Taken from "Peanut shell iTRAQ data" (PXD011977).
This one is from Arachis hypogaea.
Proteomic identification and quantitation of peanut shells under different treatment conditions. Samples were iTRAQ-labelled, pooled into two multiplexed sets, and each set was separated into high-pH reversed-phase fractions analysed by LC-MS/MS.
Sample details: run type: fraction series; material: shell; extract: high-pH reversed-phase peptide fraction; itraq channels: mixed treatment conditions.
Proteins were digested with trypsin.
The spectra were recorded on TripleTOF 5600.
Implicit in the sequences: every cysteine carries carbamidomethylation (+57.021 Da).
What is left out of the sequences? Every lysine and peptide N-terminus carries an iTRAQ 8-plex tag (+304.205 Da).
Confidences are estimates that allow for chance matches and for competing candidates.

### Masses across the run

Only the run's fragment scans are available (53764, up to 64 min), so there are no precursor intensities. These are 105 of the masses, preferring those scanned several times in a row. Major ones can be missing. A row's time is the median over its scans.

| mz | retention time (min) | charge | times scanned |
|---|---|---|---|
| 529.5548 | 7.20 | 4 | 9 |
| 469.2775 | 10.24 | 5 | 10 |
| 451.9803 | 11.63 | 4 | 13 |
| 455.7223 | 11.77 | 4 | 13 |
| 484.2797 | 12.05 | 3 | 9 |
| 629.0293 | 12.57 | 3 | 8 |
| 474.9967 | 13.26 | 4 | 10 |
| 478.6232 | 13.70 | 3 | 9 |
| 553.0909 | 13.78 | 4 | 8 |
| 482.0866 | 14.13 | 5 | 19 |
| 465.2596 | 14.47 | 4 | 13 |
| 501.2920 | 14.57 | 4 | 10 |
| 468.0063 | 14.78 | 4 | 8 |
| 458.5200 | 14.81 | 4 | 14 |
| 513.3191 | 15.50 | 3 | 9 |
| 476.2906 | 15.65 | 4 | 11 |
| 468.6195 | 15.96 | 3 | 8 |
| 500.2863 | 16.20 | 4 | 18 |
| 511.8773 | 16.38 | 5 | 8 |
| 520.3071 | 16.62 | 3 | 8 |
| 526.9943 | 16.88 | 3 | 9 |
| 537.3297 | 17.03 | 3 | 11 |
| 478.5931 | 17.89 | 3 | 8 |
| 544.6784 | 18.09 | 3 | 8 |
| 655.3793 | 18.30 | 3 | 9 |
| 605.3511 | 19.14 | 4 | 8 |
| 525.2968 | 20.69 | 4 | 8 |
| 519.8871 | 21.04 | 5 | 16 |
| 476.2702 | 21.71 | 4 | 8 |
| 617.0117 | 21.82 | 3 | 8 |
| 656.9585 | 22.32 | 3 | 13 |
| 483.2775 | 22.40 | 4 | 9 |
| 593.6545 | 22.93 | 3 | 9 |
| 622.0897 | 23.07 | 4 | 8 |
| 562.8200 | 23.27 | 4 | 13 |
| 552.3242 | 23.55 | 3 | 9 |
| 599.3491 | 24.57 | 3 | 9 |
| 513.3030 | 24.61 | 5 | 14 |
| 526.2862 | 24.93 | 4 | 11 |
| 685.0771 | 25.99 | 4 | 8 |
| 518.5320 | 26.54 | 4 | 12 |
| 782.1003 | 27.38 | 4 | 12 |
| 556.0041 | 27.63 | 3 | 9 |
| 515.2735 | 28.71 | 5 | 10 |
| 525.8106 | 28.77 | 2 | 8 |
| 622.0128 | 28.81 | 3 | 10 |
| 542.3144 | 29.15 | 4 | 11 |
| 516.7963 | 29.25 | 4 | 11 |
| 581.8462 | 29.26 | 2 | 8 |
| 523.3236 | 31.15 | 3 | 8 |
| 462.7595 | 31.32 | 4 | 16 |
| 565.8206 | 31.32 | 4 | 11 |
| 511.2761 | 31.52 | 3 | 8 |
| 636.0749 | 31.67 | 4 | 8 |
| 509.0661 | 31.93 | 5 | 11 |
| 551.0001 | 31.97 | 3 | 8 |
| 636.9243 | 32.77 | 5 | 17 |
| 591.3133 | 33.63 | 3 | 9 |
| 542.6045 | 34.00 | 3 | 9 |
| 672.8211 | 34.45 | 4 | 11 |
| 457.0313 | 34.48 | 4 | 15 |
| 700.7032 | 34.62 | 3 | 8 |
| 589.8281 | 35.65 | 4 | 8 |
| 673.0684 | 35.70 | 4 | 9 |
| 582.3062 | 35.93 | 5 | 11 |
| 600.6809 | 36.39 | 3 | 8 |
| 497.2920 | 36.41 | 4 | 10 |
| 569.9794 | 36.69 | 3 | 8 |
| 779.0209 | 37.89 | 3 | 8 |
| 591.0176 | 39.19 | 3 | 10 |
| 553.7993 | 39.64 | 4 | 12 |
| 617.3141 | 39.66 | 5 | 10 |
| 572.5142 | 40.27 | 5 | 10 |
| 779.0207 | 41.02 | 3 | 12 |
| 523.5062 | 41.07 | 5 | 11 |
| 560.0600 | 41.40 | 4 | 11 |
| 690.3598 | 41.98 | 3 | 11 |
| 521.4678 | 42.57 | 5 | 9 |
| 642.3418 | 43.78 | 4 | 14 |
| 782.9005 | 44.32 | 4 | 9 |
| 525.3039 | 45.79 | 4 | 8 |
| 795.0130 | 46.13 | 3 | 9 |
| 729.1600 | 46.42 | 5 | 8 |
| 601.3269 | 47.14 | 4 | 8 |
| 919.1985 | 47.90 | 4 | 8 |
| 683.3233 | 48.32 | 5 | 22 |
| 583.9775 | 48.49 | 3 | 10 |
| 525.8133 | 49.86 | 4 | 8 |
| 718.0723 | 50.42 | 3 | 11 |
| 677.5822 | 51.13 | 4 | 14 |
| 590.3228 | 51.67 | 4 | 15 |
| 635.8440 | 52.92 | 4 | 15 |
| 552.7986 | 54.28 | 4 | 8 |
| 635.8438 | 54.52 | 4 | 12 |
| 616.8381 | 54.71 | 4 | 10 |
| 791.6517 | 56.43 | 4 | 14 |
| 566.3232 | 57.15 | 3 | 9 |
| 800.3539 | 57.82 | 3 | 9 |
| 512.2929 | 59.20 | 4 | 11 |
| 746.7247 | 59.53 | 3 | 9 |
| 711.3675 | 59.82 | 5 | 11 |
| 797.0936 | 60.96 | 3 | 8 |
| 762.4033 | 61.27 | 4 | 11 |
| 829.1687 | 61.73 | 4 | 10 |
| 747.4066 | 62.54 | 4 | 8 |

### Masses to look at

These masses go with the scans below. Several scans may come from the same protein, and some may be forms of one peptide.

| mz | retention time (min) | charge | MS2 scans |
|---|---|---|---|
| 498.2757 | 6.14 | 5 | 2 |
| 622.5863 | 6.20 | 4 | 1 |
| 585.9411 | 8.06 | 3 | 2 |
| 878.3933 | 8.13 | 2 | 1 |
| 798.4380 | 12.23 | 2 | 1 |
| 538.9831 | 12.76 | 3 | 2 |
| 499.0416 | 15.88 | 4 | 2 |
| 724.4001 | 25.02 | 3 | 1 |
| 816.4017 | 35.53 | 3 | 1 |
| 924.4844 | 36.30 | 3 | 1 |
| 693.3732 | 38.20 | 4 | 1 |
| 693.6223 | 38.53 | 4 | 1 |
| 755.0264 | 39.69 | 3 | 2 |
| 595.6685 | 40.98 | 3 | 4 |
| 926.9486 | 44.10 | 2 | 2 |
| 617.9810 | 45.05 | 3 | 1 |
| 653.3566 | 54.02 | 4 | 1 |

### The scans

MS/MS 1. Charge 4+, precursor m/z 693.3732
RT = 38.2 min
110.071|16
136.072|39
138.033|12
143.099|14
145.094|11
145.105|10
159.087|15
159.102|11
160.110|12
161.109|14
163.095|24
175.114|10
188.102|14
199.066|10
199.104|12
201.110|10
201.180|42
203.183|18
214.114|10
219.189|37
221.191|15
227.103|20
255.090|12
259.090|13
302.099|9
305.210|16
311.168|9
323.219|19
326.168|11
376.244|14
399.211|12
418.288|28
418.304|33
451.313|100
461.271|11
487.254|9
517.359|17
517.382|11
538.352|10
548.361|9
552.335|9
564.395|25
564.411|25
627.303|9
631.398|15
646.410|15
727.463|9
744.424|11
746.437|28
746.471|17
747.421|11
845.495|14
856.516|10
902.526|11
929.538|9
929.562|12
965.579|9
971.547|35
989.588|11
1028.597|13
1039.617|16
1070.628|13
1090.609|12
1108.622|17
Leading candidate: LVNDVGSVVNTDPEVNSYLK (probable)
Identified fragments: {"y1 +K": 451.313, "y2 +L": 564.395, "y3 +Y": 727.463, "b1 +L": 418.304, "b2 +V": 517.359, "b3 +N": 631.398, "b4 +D": 746.437, "b5 +V": 845.495, "b6 +G": 902.526, "b7-H2O": 971.547, "b8-H2O": 1070.628, "int PEV": 326.168, "immonium Y": 136.072, "tag ion": 305.210}

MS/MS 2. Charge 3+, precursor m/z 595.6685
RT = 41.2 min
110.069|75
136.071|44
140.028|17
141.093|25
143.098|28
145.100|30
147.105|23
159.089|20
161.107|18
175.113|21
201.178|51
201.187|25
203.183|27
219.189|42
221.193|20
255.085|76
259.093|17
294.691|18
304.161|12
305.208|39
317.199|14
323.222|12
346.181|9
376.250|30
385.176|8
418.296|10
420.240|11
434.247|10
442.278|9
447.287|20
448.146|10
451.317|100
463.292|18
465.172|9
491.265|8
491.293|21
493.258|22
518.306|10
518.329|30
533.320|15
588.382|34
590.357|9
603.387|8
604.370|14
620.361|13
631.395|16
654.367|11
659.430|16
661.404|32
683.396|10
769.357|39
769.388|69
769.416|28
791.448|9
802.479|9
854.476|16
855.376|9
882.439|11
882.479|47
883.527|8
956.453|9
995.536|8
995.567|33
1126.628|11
Leading candidate: WYDLLMAHK (confident)
Identified fragments: {"y1 +K": 451.317, "y2 +H": 588.382, "y2++": 294.691, "b1 +W": 491.293, "b2 +Y": 654.367, "b3 +D": 769.388, "b4 +L": 882.479, "b5 +L": 995.536, "a1": 463.292, "a4": 854.476, "immonium H": 110.069, "immonium W": 159.089}

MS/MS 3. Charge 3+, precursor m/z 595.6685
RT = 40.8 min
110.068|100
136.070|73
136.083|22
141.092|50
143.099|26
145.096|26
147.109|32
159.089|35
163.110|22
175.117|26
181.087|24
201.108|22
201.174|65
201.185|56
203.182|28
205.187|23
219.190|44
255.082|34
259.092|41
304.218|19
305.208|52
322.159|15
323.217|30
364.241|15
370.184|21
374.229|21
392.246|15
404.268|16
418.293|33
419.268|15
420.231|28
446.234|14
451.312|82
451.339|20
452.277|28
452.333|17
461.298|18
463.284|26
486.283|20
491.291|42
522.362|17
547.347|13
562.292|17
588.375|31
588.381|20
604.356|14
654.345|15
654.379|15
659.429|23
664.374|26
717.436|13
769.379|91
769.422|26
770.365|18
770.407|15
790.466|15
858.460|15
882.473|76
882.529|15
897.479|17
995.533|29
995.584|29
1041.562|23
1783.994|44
The same precursor as scan 2 and at about the same time. Shared peaks include scan 2's b1, b3, b4, b5, y1 and y2.
Leading candidate: WYDLLMAHK (confident)
Identified fragments: {"y1 +K": 451.312, "y2 +H": 588.375, "y4 +MA": 790.466, "y5++ +L": 452.277, "b1 +W": 491.291, "b2 +Y": 654.345, "b3 +D": 769.379, "b4 +L": 882.473, "b5 +L": 995.533, "immonium W": 159.089}

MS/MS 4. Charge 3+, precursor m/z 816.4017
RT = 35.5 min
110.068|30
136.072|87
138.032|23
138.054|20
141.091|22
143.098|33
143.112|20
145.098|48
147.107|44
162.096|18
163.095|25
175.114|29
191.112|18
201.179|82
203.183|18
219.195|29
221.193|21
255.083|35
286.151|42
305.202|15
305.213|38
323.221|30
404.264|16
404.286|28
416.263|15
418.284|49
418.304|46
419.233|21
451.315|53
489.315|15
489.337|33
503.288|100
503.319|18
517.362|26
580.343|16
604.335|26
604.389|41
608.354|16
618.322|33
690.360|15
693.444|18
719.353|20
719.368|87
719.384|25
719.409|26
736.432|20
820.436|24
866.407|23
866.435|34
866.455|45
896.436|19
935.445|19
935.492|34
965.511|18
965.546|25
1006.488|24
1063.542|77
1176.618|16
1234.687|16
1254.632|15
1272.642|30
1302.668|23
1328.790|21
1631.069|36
Leading candidate: IAN(deam)DTNAGLGSYVFTN(deam)SIQR (probable)
Identified fragments: {"y3 +IQR": 416.263, "y4 +S": 503.288, "y5 +N(deam)": 618.322, "y6 +T": 719.368, "y7 +F": 866.435, "y8 +V": 965.511, "y11 +GSY": 1272.642, "b1 +I": 418.304, "b2 +A": 489.337, "b4 +N(deam)D": 719.384, "b5 +T": 820.436, "y2-NH3": 286.151, "y11-H2O": 1254.632, "y19-H2O++": 1006.488, "b11-NH3": 1302.668, "tag ion": 305.213}

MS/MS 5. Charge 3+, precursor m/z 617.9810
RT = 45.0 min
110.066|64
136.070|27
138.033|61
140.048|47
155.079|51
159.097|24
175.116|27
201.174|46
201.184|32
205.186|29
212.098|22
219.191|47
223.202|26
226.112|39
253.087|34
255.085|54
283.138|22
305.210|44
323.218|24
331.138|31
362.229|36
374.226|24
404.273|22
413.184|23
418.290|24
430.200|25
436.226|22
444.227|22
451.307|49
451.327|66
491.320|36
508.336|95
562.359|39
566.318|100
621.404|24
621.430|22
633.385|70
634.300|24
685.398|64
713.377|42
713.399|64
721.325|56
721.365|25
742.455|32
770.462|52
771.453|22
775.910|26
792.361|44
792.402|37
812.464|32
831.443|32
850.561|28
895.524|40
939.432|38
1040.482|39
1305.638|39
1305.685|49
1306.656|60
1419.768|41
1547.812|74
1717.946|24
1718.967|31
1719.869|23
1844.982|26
Leading candidate: GFGFVTFASEQAMR (confident)
Identified fragments: {"y1 +R": 175.116, "y5": 634.300, "y6 +S": 721.325, "y7 +A": 792.361, "y8 +F": 939.432, "y9 +T": 1040.482, "b1 +G": 362.229, "b3 +FG": 566.318, "b4 +F": 713.399, "b5 +V": 812.464, "a4": 685.398, "tag ion": 305.210}

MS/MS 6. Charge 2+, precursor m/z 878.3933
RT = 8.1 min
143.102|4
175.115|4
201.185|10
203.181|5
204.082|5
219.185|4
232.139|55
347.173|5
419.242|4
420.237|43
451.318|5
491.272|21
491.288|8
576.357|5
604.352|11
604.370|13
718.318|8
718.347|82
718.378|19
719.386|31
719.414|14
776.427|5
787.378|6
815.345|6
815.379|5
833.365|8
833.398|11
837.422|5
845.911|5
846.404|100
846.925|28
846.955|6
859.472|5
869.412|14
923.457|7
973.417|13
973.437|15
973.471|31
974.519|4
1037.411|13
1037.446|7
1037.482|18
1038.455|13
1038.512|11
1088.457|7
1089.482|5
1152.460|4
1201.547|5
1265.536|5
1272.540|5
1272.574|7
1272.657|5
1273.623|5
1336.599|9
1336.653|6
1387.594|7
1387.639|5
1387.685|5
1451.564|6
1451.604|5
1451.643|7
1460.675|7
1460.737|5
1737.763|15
Leading candidate: DAIDGM(ox)N(deam)GSNLDGR (confident)
Identified fragments: {"y2 +GR": 232.139, "y3 +D": 347.173, "y7": 718.347, "y8 +N(deam)": 833.365, "y10 +GM(ox)": 1037.446, "y11 +D": 1152.460, "y12 +I": 1265.536, "y13 +A": 1336.599, "b1 +D": 420.237, "b2 +A": 491.272, "b3 +I": 604.352, "b4 +D": 719.386, "b6 +GM(ox)": 923.457, "b7 +N(deam)": 1038.455, "y8-H2O": 815.379, "y11-CH4SO": 1088.457, "y12-CH4SO": 1201.547, "y13-CH4SO": 1272.574, "b12-CH4SO": 1460.675, "a3": 576.357, "parent-CH4SO++": 846.404, "parent-H2O++": 869.412}

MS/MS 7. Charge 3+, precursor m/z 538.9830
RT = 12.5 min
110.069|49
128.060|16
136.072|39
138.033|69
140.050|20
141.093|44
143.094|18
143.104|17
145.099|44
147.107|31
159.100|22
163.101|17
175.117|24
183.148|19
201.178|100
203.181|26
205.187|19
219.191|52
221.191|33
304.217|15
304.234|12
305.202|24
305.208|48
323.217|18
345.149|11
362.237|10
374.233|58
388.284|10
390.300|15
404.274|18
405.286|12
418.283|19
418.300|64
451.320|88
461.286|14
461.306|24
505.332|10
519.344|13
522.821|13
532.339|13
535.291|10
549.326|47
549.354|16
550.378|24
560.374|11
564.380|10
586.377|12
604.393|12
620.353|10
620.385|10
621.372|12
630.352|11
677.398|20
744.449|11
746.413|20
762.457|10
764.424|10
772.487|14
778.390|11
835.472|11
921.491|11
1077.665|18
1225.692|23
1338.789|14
Leading candidate: LMAGSAETVK (confident)
Identified fragments: {"y1 +K": 451.320, "y2 +V": 550.378, "b1 +L": 418.300, "b3 +MA": 620.385, "b4 +G": 677.398, "b5 +S": 764.424, "b6 +A": 835.472, "y4-H2O": 762.457, "b5-H2O": 746.413, "a1": 390.300}

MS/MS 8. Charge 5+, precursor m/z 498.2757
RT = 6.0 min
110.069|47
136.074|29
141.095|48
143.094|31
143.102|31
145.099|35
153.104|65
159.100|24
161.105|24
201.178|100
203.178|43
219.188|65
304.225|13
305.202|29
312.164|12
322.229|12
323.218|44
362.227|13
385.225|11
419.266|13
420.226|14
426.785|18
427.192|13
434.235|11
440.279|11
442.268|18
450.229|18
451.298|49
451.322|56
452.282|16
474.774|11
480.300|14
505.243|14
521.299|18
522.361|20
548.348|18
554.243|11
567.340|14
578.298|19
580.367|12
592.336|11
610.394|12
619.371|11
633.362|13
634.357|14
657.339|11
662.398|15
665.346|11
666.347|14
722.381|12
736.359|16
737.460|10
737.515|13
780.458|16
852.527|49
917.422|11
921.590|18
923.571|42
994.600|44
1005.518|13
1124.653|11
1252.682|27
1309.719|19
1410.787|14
Leading candidate: KDAAEEGETPAEEAK (confident)
Identified fragments: {"y1 +K": 451.322, "y2 +A": 522.361, "y6++": 474.774, "b1 +K": 737.515, "b2 +D": 852.527, "b3 +A": 923.571, "b4 +A": 994.600, "b6 +EE": 1252.682, "b7 +G": 1309.719}

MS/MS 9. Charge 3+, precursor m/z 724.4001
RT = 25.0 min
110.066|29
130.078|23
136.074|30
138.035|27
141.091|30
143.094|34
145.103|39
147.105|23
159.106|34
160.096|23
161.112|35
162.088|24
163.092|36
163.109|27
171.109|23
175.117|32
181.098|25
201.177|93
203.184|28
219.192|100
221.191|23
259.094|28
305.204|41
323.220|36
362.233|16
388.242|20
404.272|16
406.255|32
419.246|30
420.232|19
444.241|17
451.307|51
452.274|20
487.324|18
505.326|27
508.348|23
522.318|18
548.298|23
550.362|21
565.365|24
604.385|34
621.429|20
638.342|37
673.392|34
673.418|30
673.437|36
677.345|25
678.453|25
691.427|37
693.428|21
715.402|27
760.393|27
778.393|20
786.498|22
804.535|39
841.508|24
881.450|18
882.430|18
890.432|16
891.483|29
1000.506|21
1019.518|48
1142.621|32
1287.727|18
Leading candidate: NEETLQPTIYLNK (probable)
Identified fragments: {"y2 +NK": 565.365, "y3 +L": 678.453, "y4 +Y": 841.508, "b2 +NE": 548.298, "b3 +E": 677.345, "b4 +T": 778.393, "b5 +L": 891.483, "b6 +Q": 1019.518, "b4-H2O": 760.393, "immonium Y": 136.074}

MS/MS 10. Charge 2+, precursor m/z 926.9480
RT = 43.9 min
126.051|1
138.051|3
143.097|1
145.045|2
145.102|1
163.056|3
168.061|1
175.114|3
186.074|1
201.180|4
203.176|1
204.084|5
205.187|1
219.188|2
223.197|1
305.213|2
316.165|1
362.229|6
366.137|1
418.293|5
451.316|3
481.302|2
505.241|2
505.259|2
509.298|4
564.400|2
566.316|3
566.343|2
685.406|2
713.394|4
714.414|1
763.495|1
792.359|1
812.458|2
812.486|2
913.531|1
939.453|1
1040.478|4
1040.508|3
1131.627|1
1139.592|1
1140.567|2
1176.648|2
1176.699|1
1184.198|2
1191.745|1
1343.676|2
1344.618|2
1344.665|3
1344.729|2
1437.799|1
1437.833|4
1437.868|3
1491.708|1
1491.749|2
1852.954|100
Leading candidate: GFGFVTFASEQ(deam)AMR (unlikely); else GFGFVTFASEQAMR selected as M+1 (unlikely)
Identified fragments (top candidate): {"y12": 1344.618, "y13 +F": 1491.708, "b1 +G": 362.229, "b2 +F": 509.298, "b3 +G": 566.316, "b4 +F": 713.394, "b5 +V": 812.458, "b8 +TFA": 1131.627, "a2": 481.302, "tag ion": 305.213}

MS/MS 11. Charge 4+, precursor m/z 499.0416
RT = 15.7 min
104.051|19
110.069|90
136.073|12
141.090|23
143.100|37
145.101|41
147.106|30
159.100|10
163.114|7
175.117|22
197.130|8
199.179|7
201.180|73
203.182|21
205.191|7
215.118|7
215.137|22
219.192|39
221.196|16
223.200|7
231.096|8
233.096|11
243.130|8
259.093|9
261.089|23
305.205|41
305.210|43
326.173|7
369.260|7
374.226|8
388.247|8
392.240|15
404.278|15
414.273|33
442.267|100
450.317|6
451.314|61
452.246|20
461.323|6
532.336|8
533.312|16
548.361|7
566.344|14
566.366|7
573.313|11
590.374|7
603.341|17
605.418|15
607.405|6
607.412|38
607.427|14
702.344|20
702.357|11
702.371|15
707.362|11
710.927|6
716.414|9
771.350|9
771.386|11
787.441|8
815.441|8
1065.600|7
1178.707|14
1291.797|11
Leading candidate: HMEIITEIDKR (confident)
Identified fragments: {"y1 +R": 175.117, "y2 +K": 607.412, "y6": 1065.600, "y6++": 533.312, "y7 +I": 1178.707, "y8 +I": 1291.797, "y9++ +E": 710.927, "b1 +H": 442.267, "b2 +M": 573.313, "b3 +E": 702.357, "b4 +I": 815.441, "a1": 414.273, "a4": 787.441, "immonium M": 104.051, "immonium H": 110.069}

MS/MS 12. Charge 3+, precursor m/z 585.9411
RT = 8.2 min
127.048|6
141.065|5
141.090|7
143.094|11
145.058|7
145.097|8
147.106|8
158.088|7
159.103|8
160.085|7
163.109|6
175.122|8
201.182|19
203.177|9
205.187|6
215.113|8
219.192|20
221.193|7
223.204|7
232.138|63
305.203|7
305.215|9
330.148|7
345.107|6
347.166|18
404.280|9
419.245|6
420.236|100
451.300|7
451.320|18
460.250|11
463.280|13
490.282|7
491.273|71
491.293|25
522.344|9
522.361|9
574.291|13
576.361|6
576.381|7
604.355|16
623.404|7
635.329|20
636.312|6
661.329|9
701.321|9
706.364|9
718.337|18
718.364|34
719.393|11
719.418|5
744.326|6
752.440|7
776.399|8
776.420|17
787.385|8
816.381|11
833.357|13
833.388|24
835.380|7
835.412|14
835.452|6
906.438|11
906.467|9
The same neutral mass as scan 6, in a different charge state and at about the same time. Recurring here: that scan's b1, b2, b3, b4, y2, y3 and y7.
Leading candidate: DAIDGM(ox)N(deam)GSNLDGR (likely); else DAIDGM(ox)NGSNLDGR selected as M+1 (unlikely)
Identified fragments (top candidate): {"y1 +R": 175.122, "y2 +G": 232.138, "y3 +D": 347.166, "y4 +L": 460.250, "y5 +N": 574.291, "y6 +S": 661.329, "y7 +G": 718.337, "y8 +N(deam)": 833.388, "b1 +D": 420.236, "b2 +A": 491.273, "b3 +I": 604.355, "b4 +D": 719.393, "b5 +G": 776.399, "y1-NH3": 158.088, "y2-NH3": 215.113, "y7-NH3": 701.321, "a2": 463.280, "a3": 576.361, "int GS-H2O": 127.048, "int GS": 145.058}

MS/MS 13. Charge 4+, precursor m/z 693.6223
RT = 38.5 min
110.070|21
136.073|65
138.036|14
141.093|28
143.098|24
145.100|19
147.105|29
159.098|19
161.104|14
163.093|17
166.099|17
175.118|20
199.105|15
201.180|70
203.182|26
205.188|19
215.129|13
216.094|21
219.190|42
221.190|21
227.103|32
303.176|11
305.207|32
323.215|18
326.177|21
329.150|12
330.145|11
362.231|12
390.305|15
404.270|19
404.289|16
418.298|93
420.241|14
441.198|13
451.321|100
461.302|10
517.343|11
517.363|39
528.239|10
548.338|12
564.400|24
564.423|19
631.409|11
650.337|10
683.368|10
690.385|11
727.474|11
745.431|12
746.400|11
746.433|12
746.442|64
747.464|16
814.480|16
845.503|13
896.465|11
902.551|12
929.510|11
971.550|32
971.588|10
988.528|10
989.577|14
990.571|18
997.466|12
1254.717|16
Relative to scan 1, the neutral mass is about 1.00 Da heavier. The peaks in common include scan 1's b1, b2, b3, b4, b5, y1, y2 and y3.
Leading candidate: LVNDVGSVVNTDPEVN(deam)SYLK (possible); else LVNDVGSVVNTDPEVNSYLK selected as M+1 (unlikely); else LVNDVGSVVN(deam)TDPEVNSYLK (unlikely)
Identified fragments (top candidate): {"y1 +K": 451.321, "y2 +L": 564.400, "y3 +Y": 727.474, "y5 +N(deam)S": 929.510, "b1 +L": 418.298, "b2 +V": 517.363, "b3 +N": 631.409, "b4 +D": 746.433, "b5 +V": 845.503, "b7-H2O": 971.550, "a1": 390.305, "int DPEV": 441.198, "immonium Y": 136.073}

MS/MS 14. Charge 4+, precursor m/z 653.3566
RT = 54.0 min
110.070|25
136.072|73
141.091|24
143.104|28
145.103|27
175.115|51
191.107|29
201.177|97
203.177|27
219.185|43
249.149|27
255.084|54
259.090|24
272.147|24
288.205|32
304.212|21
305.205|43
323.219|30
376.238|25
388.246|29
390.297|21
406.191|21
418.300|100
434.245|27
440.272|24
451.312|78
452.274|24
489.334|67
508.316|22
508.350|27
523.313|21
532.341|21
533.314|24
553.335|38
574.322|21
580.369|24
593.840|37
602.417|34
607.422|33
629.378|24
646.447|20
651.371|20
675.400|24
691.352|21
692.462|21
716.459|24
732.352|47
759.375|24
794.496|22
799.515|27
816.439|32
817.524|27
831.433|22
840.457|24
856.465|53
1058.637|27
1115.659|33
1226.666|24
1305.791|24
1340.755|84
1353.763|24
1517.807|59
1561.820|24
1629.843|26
Leading candidate: IAINTYIYELFNEDKR (probable)
Identified fragments: {"y2 +KR": 607.422, "y2++": 304.212, "y9": 1517.807, "b1 +I": 418.300, "b2 +A": 489.334, "b3 +I": 602.417, "b4 +N": 716.459, "b5 +T": 817.524, "a1": 390.297}

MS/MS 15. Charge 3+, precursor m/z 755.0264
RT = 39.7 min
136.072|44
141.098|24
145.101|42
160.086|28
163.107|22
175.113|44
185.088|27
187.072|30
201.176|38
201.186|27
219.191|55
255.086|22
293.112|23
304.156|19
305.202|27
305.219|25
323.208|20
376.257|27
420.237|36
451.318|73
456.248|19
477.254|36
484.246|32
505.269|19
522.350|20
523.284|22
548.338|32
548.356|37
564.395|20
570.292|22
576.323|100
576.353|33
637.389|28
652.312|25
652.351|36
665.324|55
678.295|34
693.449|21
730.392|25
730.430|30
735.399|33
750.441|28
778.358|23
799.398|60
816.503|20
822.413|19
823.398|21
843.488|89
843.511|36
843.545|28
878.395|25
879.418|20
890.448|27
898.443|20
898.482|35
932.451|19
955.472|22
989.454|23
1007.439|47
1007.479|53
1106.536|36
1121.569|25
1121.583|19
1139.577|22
Leading candidate: AM(ox)EFVGTTVESLNMEER (confident)
Identified fragments: {"y2 +ER": 304.156, "y5 +NME": 678.295, "y7 +SL": 878.395, "y8 +E": 1007.439, "y9 +V": 1106.536, "b1 +A": 376.257, "b2 +M(ox)": 523.284, "b4 +EF": 799.398, "b5 +V": 898.482, "b6 +G": 955.472, "y8-H2O": 989.454, "b2-H2O": 505.269, "b4-CH4SO": 735.399, "b8-H2O": 1139.577}

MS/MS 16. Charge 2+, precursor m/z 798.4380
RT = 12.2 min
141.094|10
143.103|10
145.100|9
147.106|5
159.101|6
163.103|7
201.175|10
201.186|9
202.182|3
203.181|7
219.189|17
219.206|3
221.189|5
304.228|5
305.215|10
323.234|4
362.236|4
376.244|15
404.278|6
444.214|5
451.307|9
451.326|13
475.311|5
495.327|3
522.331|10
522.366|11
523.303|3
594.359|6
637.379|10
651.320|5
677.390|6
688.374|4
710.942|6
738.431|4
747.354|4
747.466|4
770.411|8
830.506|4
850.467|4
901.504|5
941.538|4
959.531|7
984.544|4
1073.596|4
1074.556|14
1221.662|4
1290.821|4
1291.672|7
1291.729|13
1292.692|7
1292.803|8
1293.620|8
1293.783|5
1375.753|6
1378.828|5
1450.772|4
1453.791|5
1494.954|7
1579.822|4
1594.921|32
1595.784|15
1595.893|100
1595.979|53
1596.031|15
Leading candidate: AFATYTN(deam)AK (probable)
Identified fragments: {"y1 +K": 451.326, "y2 +A": 522.366, "y3 +N(deam)": 637.379, "y4 +T": 738.431, "y5 +Y": 901.504, "y7 +AT": 1073.596, "b1 +A": 376.244, "b3 +FA": 594.359, "b6 +TYT": 959.531, "b7 +N(deam)": 1074.556, "y6-H2O": 984.544, "b4-H2O": 677.390, "a2": 495.327, "tag ion": 305.215}

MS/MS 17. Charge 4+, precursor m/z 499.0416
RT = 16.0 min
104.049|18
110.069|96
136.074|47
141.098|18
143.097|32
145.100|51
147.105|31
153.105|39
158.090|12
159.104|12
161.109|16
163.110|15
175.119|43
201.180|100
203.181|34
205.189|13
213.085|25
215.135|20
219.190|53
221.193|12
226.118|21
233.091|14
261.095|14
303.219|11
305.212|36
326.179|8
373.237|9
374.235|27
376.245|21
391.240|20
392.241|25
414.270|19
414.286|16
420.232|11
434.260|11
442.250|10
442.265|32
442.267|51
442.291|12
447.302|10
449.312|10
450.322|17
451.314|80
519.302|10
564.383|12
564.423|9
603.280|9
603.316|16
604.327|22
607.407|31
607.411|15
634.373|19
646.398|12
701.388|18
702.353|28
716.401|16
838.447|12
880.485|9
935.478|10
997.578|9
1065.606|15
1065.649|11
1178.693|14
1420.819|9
Same precursor as scan 11 and at about the same time. Shared peaks include that scan's b1, b3, y1, y2, y6 and y7.
Leading candidate: HMEIITEIDKR (confident)
Identified fragments: {"y1 +R": 175.119, "y2 +K": 607.411, "y6": 1065.606, "y7 +I": 1178.693, "y8++ +I": 646.398, "y9 +E": 1420.819, "b1 +H": 442.267, "b3 +ME": 702.353, "y1-NH3": 158.090, "a1": 414.270, "immonium M": 104.049, "immonium H": 110.069, "tag ion": 305.212}

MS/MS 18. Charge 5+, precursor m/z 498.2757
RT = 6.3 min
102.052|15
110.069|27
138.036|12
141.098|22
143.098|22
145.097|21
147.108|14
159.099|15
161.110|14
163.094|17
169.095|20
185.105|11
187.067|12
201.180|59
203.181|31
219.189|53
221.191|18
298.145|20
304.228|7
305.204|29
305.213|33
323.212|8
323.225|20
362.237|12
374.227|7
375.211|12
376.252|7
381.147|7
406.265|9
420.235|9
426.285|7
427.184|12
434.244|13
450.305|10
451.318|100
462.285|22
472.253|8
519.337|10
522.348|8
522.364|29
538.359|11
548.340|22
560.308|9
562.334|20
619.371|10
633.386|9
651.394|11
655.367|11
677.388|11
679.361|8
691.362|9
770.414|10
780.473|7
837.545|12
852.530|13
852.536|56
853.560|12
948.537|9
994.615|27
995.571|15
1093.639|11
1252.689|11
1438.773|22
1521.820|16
Same precursor as scan 8 and at about the same time. The peaks in common include scan 8's b2, b4, b6, y1 and y2.
Leading candidate: KDAAEEGETPAEEAK (confident)
Identified fragments: {"y1 +K": 451.318, "y2 +A": 522.348, "y3 +E": 651.394, "y6 +PAE": 948.537, "b2 +KD": 852.536, "b3++ +A": 462.285, "b4 +A": 994.615, "b5++ +E": 562.334, "b6 +E": 1252.689, "b7++ +G": 655.367, "b8 +E": 1438.773, "b9++ +T": 770.414, "y3-H2O": 633.386, "b9-H2O": 1521.820, "int PAEE": 427.184, "tag ion": 305.213}

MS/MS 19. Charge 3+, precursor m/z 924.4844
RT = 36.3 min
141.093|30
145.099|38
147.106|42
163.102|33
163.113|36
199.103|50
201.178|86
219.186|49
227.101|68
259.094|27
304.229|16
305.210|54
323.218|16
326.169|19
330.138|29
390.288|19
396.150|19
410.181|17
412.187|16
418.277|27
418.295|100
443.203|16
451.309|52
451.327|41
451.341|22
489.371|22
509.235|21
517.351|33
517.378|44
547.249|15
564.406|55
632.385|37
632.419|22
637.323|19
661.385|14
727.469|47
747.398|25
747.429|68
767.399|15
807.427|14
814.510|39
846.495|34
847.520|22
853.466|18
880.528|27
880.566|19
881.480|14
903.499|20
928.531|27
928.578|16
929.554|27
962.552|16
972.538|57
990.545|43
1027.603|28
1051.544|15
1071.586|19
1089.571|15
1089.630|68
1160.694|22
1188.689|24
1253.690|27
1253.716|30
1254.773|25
Compared with scan 1, this peptide measures about 0.97 Da heavier. Shared peaks include that scan's b1, y2 and y3. Shifted by that mass: that scan's b6 to 903.499.
Leading candidate: LVN(deam)DVGSVVNTDPEVNSYLK (confident)
Identified fragments: {"y1 +K": 451.327, "y2 +L": 564.406, "y3 +Y": 727.469, "y4 +S": 814.510, "y5 +N": 928.531, "y6 +V": 1027.603, "y8 +PE": 1253.716, "b1 +L": 418.295, "b2 +V": 517.378, "b3 +N(deam)": 632.385, "b4 +D": 747.429, "b5 +V": 846.495, "b6 +G": 903.499, "b7 +S": 990.545, "b8 +V": 1089.630, "b9 +V": 1188.689, "b7-H2O": 972.538, "b8-H2O": 1071.586, "a2": 489.371, "a7": 962.552, "a9": 1160.694}

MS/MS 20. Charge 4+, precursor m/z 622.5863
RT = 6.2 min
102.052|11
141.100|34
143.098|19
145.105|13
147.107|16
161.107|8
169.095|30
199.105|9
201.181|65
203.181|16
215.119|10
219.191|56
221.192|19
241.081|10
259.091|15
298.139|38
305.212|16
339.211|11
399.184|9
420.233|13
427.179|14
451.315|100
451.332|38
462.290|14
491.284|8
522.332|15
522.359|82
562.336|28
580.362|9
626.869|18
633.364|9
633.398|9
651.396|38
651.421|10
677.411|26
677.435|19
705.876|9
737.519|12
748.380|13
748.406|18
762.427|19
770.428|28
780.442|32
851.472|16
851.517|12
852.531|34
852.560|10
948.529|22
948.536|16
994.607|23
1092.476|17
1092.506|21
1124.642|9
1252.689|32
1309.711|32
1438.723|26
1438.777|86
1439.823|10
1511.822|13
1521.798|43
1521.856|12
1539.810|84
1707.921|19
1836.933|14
The same neutral mass as scan 8, in a different charge state and at about the same time. The peaks in common include that scan's b1, b2, b4, b6, b7, y1 and y2.
Leading candidate: KDAAEEGETPAEEAK (confident)
Identified fragments: {"y1 +K": 451.315, "y2 +A": 522.359, "y3 +E": 651.396, "y4 +E": 780.442, "y5 +A": 851.472, "y6 +P": 948.529, "b1 +K": 737.519, "b2 +D": 852.531, "b3++ +A": 462.290, "b4 +A": 994.607, "b5++ +E": 562.336, "b6 +E": 1252.689, "b7 +G": 1309.711, "b8 +E": 1438.777, "b9 +T": 1539.810, "b11 +PA": 1707.921, "b12 +E": 1836.933, "y3-H2O": 633.398, "y4-H2O": 762.427, "b9-H2O": 1521.798, "a9": 1511.822, "int EE-H2O": 241.081, "int EE": 259.091, "int PAE": 298.139, "int ETPA": 399.184, "int PAEE": 427.179, "tag ion": 305.212}

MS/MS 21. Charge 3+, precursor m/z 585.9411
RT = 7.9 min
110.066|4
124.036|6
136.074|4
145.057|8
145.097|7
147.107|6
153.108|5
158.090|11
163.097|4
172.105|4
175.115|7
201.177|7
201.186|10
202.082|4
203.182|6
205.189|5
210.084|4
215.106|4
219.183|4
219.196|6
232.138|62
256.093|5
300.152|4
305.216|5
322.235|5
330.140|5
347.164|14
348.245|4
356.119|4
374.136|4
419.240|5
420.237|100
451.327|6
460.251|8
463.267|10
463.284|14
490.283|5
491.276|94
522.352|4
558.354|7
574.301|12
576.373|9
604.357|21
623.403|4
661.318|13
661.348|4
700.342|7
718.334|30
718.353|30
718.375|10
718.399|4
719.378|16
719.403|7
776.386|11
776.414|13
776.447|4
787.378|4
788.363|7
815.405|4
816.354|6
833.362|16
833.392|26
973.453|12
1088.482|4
Same neutral mass as scan 6, at another charge and at about the same time. The peaks in common include scan 6's b1, b2, b3, b4, y2, y3, y7 and y8.
Leading candidate: DAIDGM(ox)N(deam)GSNLDGR (probable)
Identified fragments: {"y1 +R": 175.115, "y2 +G": 232.138, "y3 +D": 347.164, "y4 +L": 460.251, "y5 +N": 574.301, "y6 +S": 661.318, "y7 +G": 718.353, "y8 +N(deam)": 833.362, "b1 +D": 420.237, "b2 +A": 491.276, "b3 +I": 604.357, "b4 +D": 719.378, "b5 +G": 776.414, "y1-NH3": 158.090, "y3-NH3": 330.140, "y7-H2O": 700.342, "y8-NH3": 816.354, "a2": 463.284, "a3": 576.373, "int SN": 202.082, "int AID": 300.152}

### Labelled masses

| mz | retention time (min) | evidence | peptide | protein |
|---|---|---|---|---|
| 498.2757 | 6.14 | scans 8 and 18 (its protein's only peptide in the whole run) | KDAAEEGETPAEEAK | 40S ribosomal protein S8 (A0A445EIT3) (rests on one peptide) |
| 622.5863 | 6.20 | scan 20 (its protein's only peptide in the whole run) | KDAAEEGETPAEEAK | 40S ribosomal protein S8 (A0A445EIT3) (rests on one peptide) |
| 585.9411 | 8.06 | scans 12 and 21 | DAIDGM(ox)N(deam)GSNLDGR | RRM domain-containing protein (A0A445A903) |
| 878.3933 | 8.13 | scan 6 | DAIDGM(ox)N(deam)GSNLDGR | RRM domain-containing protein (A0A445A903) |
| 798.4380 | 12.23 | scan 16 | AFATYTN(deam)AK | Alpha-1,4 glucan phosphorylase (A0A445AN05) |
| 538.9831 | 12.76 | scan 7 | LMAGSAETVK | Succinate-semialdehyde dehydrogenase (A0A445CEU3) |
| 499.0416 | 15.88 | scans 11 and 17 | HMEIITEIDKR | Alpha-1,4 glucan phosphorylase (A0A445AN05) |
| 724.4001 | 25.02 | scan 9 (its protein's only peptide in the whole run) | NEETLQPTIYLNK | uracil phosphoribosyltransferase (A0A445EBJ5) (rests on one peptide) |
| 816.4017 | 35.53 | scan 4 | IAN(deam)DTNAGLGSYVFTN(deam)SIQR | Succinate-semialdehyde dehydrogenase (A0A445CEU3) |
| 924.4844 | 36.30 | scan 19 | LVN(deam)DVGSVVNTDPEVNSYLK | Alpha-1,4 glucan phosphorylase (A0A445AN05) |
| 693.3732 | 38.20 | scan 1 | LVNDVGSVVNTDPEVNSYLK | Alpha-1,4 glucan phosphorylase (A0A445AN05) |
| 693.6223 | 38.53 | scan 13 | LVNDVGSVVNTDPEVN(deam)SYLK (modification uncertain) | Alpha-1,4 glucan phosphorylase (A0A445AN05) |
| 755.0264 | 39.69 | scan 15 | AM(ox)EFVGTTVESLNMEER | Aconitase/3-isopropylmalate dehydratase large subunit alpha/beta/alpha domain-containing protein (A0A445C252) |
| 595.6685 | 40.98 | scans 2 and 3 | WYDLLMAHK | Succinate-semialdehyde dehydrogenase (A0A445CEU3) |
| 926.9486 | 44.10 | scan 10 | GFGFVTFASEQ(deam)AMR (only a guess) | RRM domain-containing protein (A0A445A903), if the peptide is right |
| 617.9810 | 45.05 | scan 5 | GFGFVTFASEQAMR | RRM domain-containing protein (A0A445A903) |
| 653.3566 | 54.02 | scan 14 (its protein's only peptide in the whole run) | IAINTYIYELFNEDKR | glucan endo-1,3-beta-D-glucosidase (A0A444ZBW6) (rests on one peptide) |

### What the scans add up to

- Scans 1, 11, 13, 16, 17 and 19: 3 peptides of Alpha-1,4 glucan phosphorylase (Ahy_B01g051884, A0A445AN05). These scans cover residues 410-420, 625-633 and 638-657 of its 850 residues.
- Scans 2, 3, 4 and 7: 3 peptides of Succinate-semialdehyde dehydrogenase (Ahy_A07g035935, A0A445CEU3). These scans cover residues 132-140, 294-303 and 459-478 of its 539 residues.
- Scans 5, 6, 12 and 21: 2 peptides of RRM domain-containing protein (Ahy_B03g068103, A0A445A903). These scans cover residues 50-77 of its 174 residues. Scan 10 may belong here too.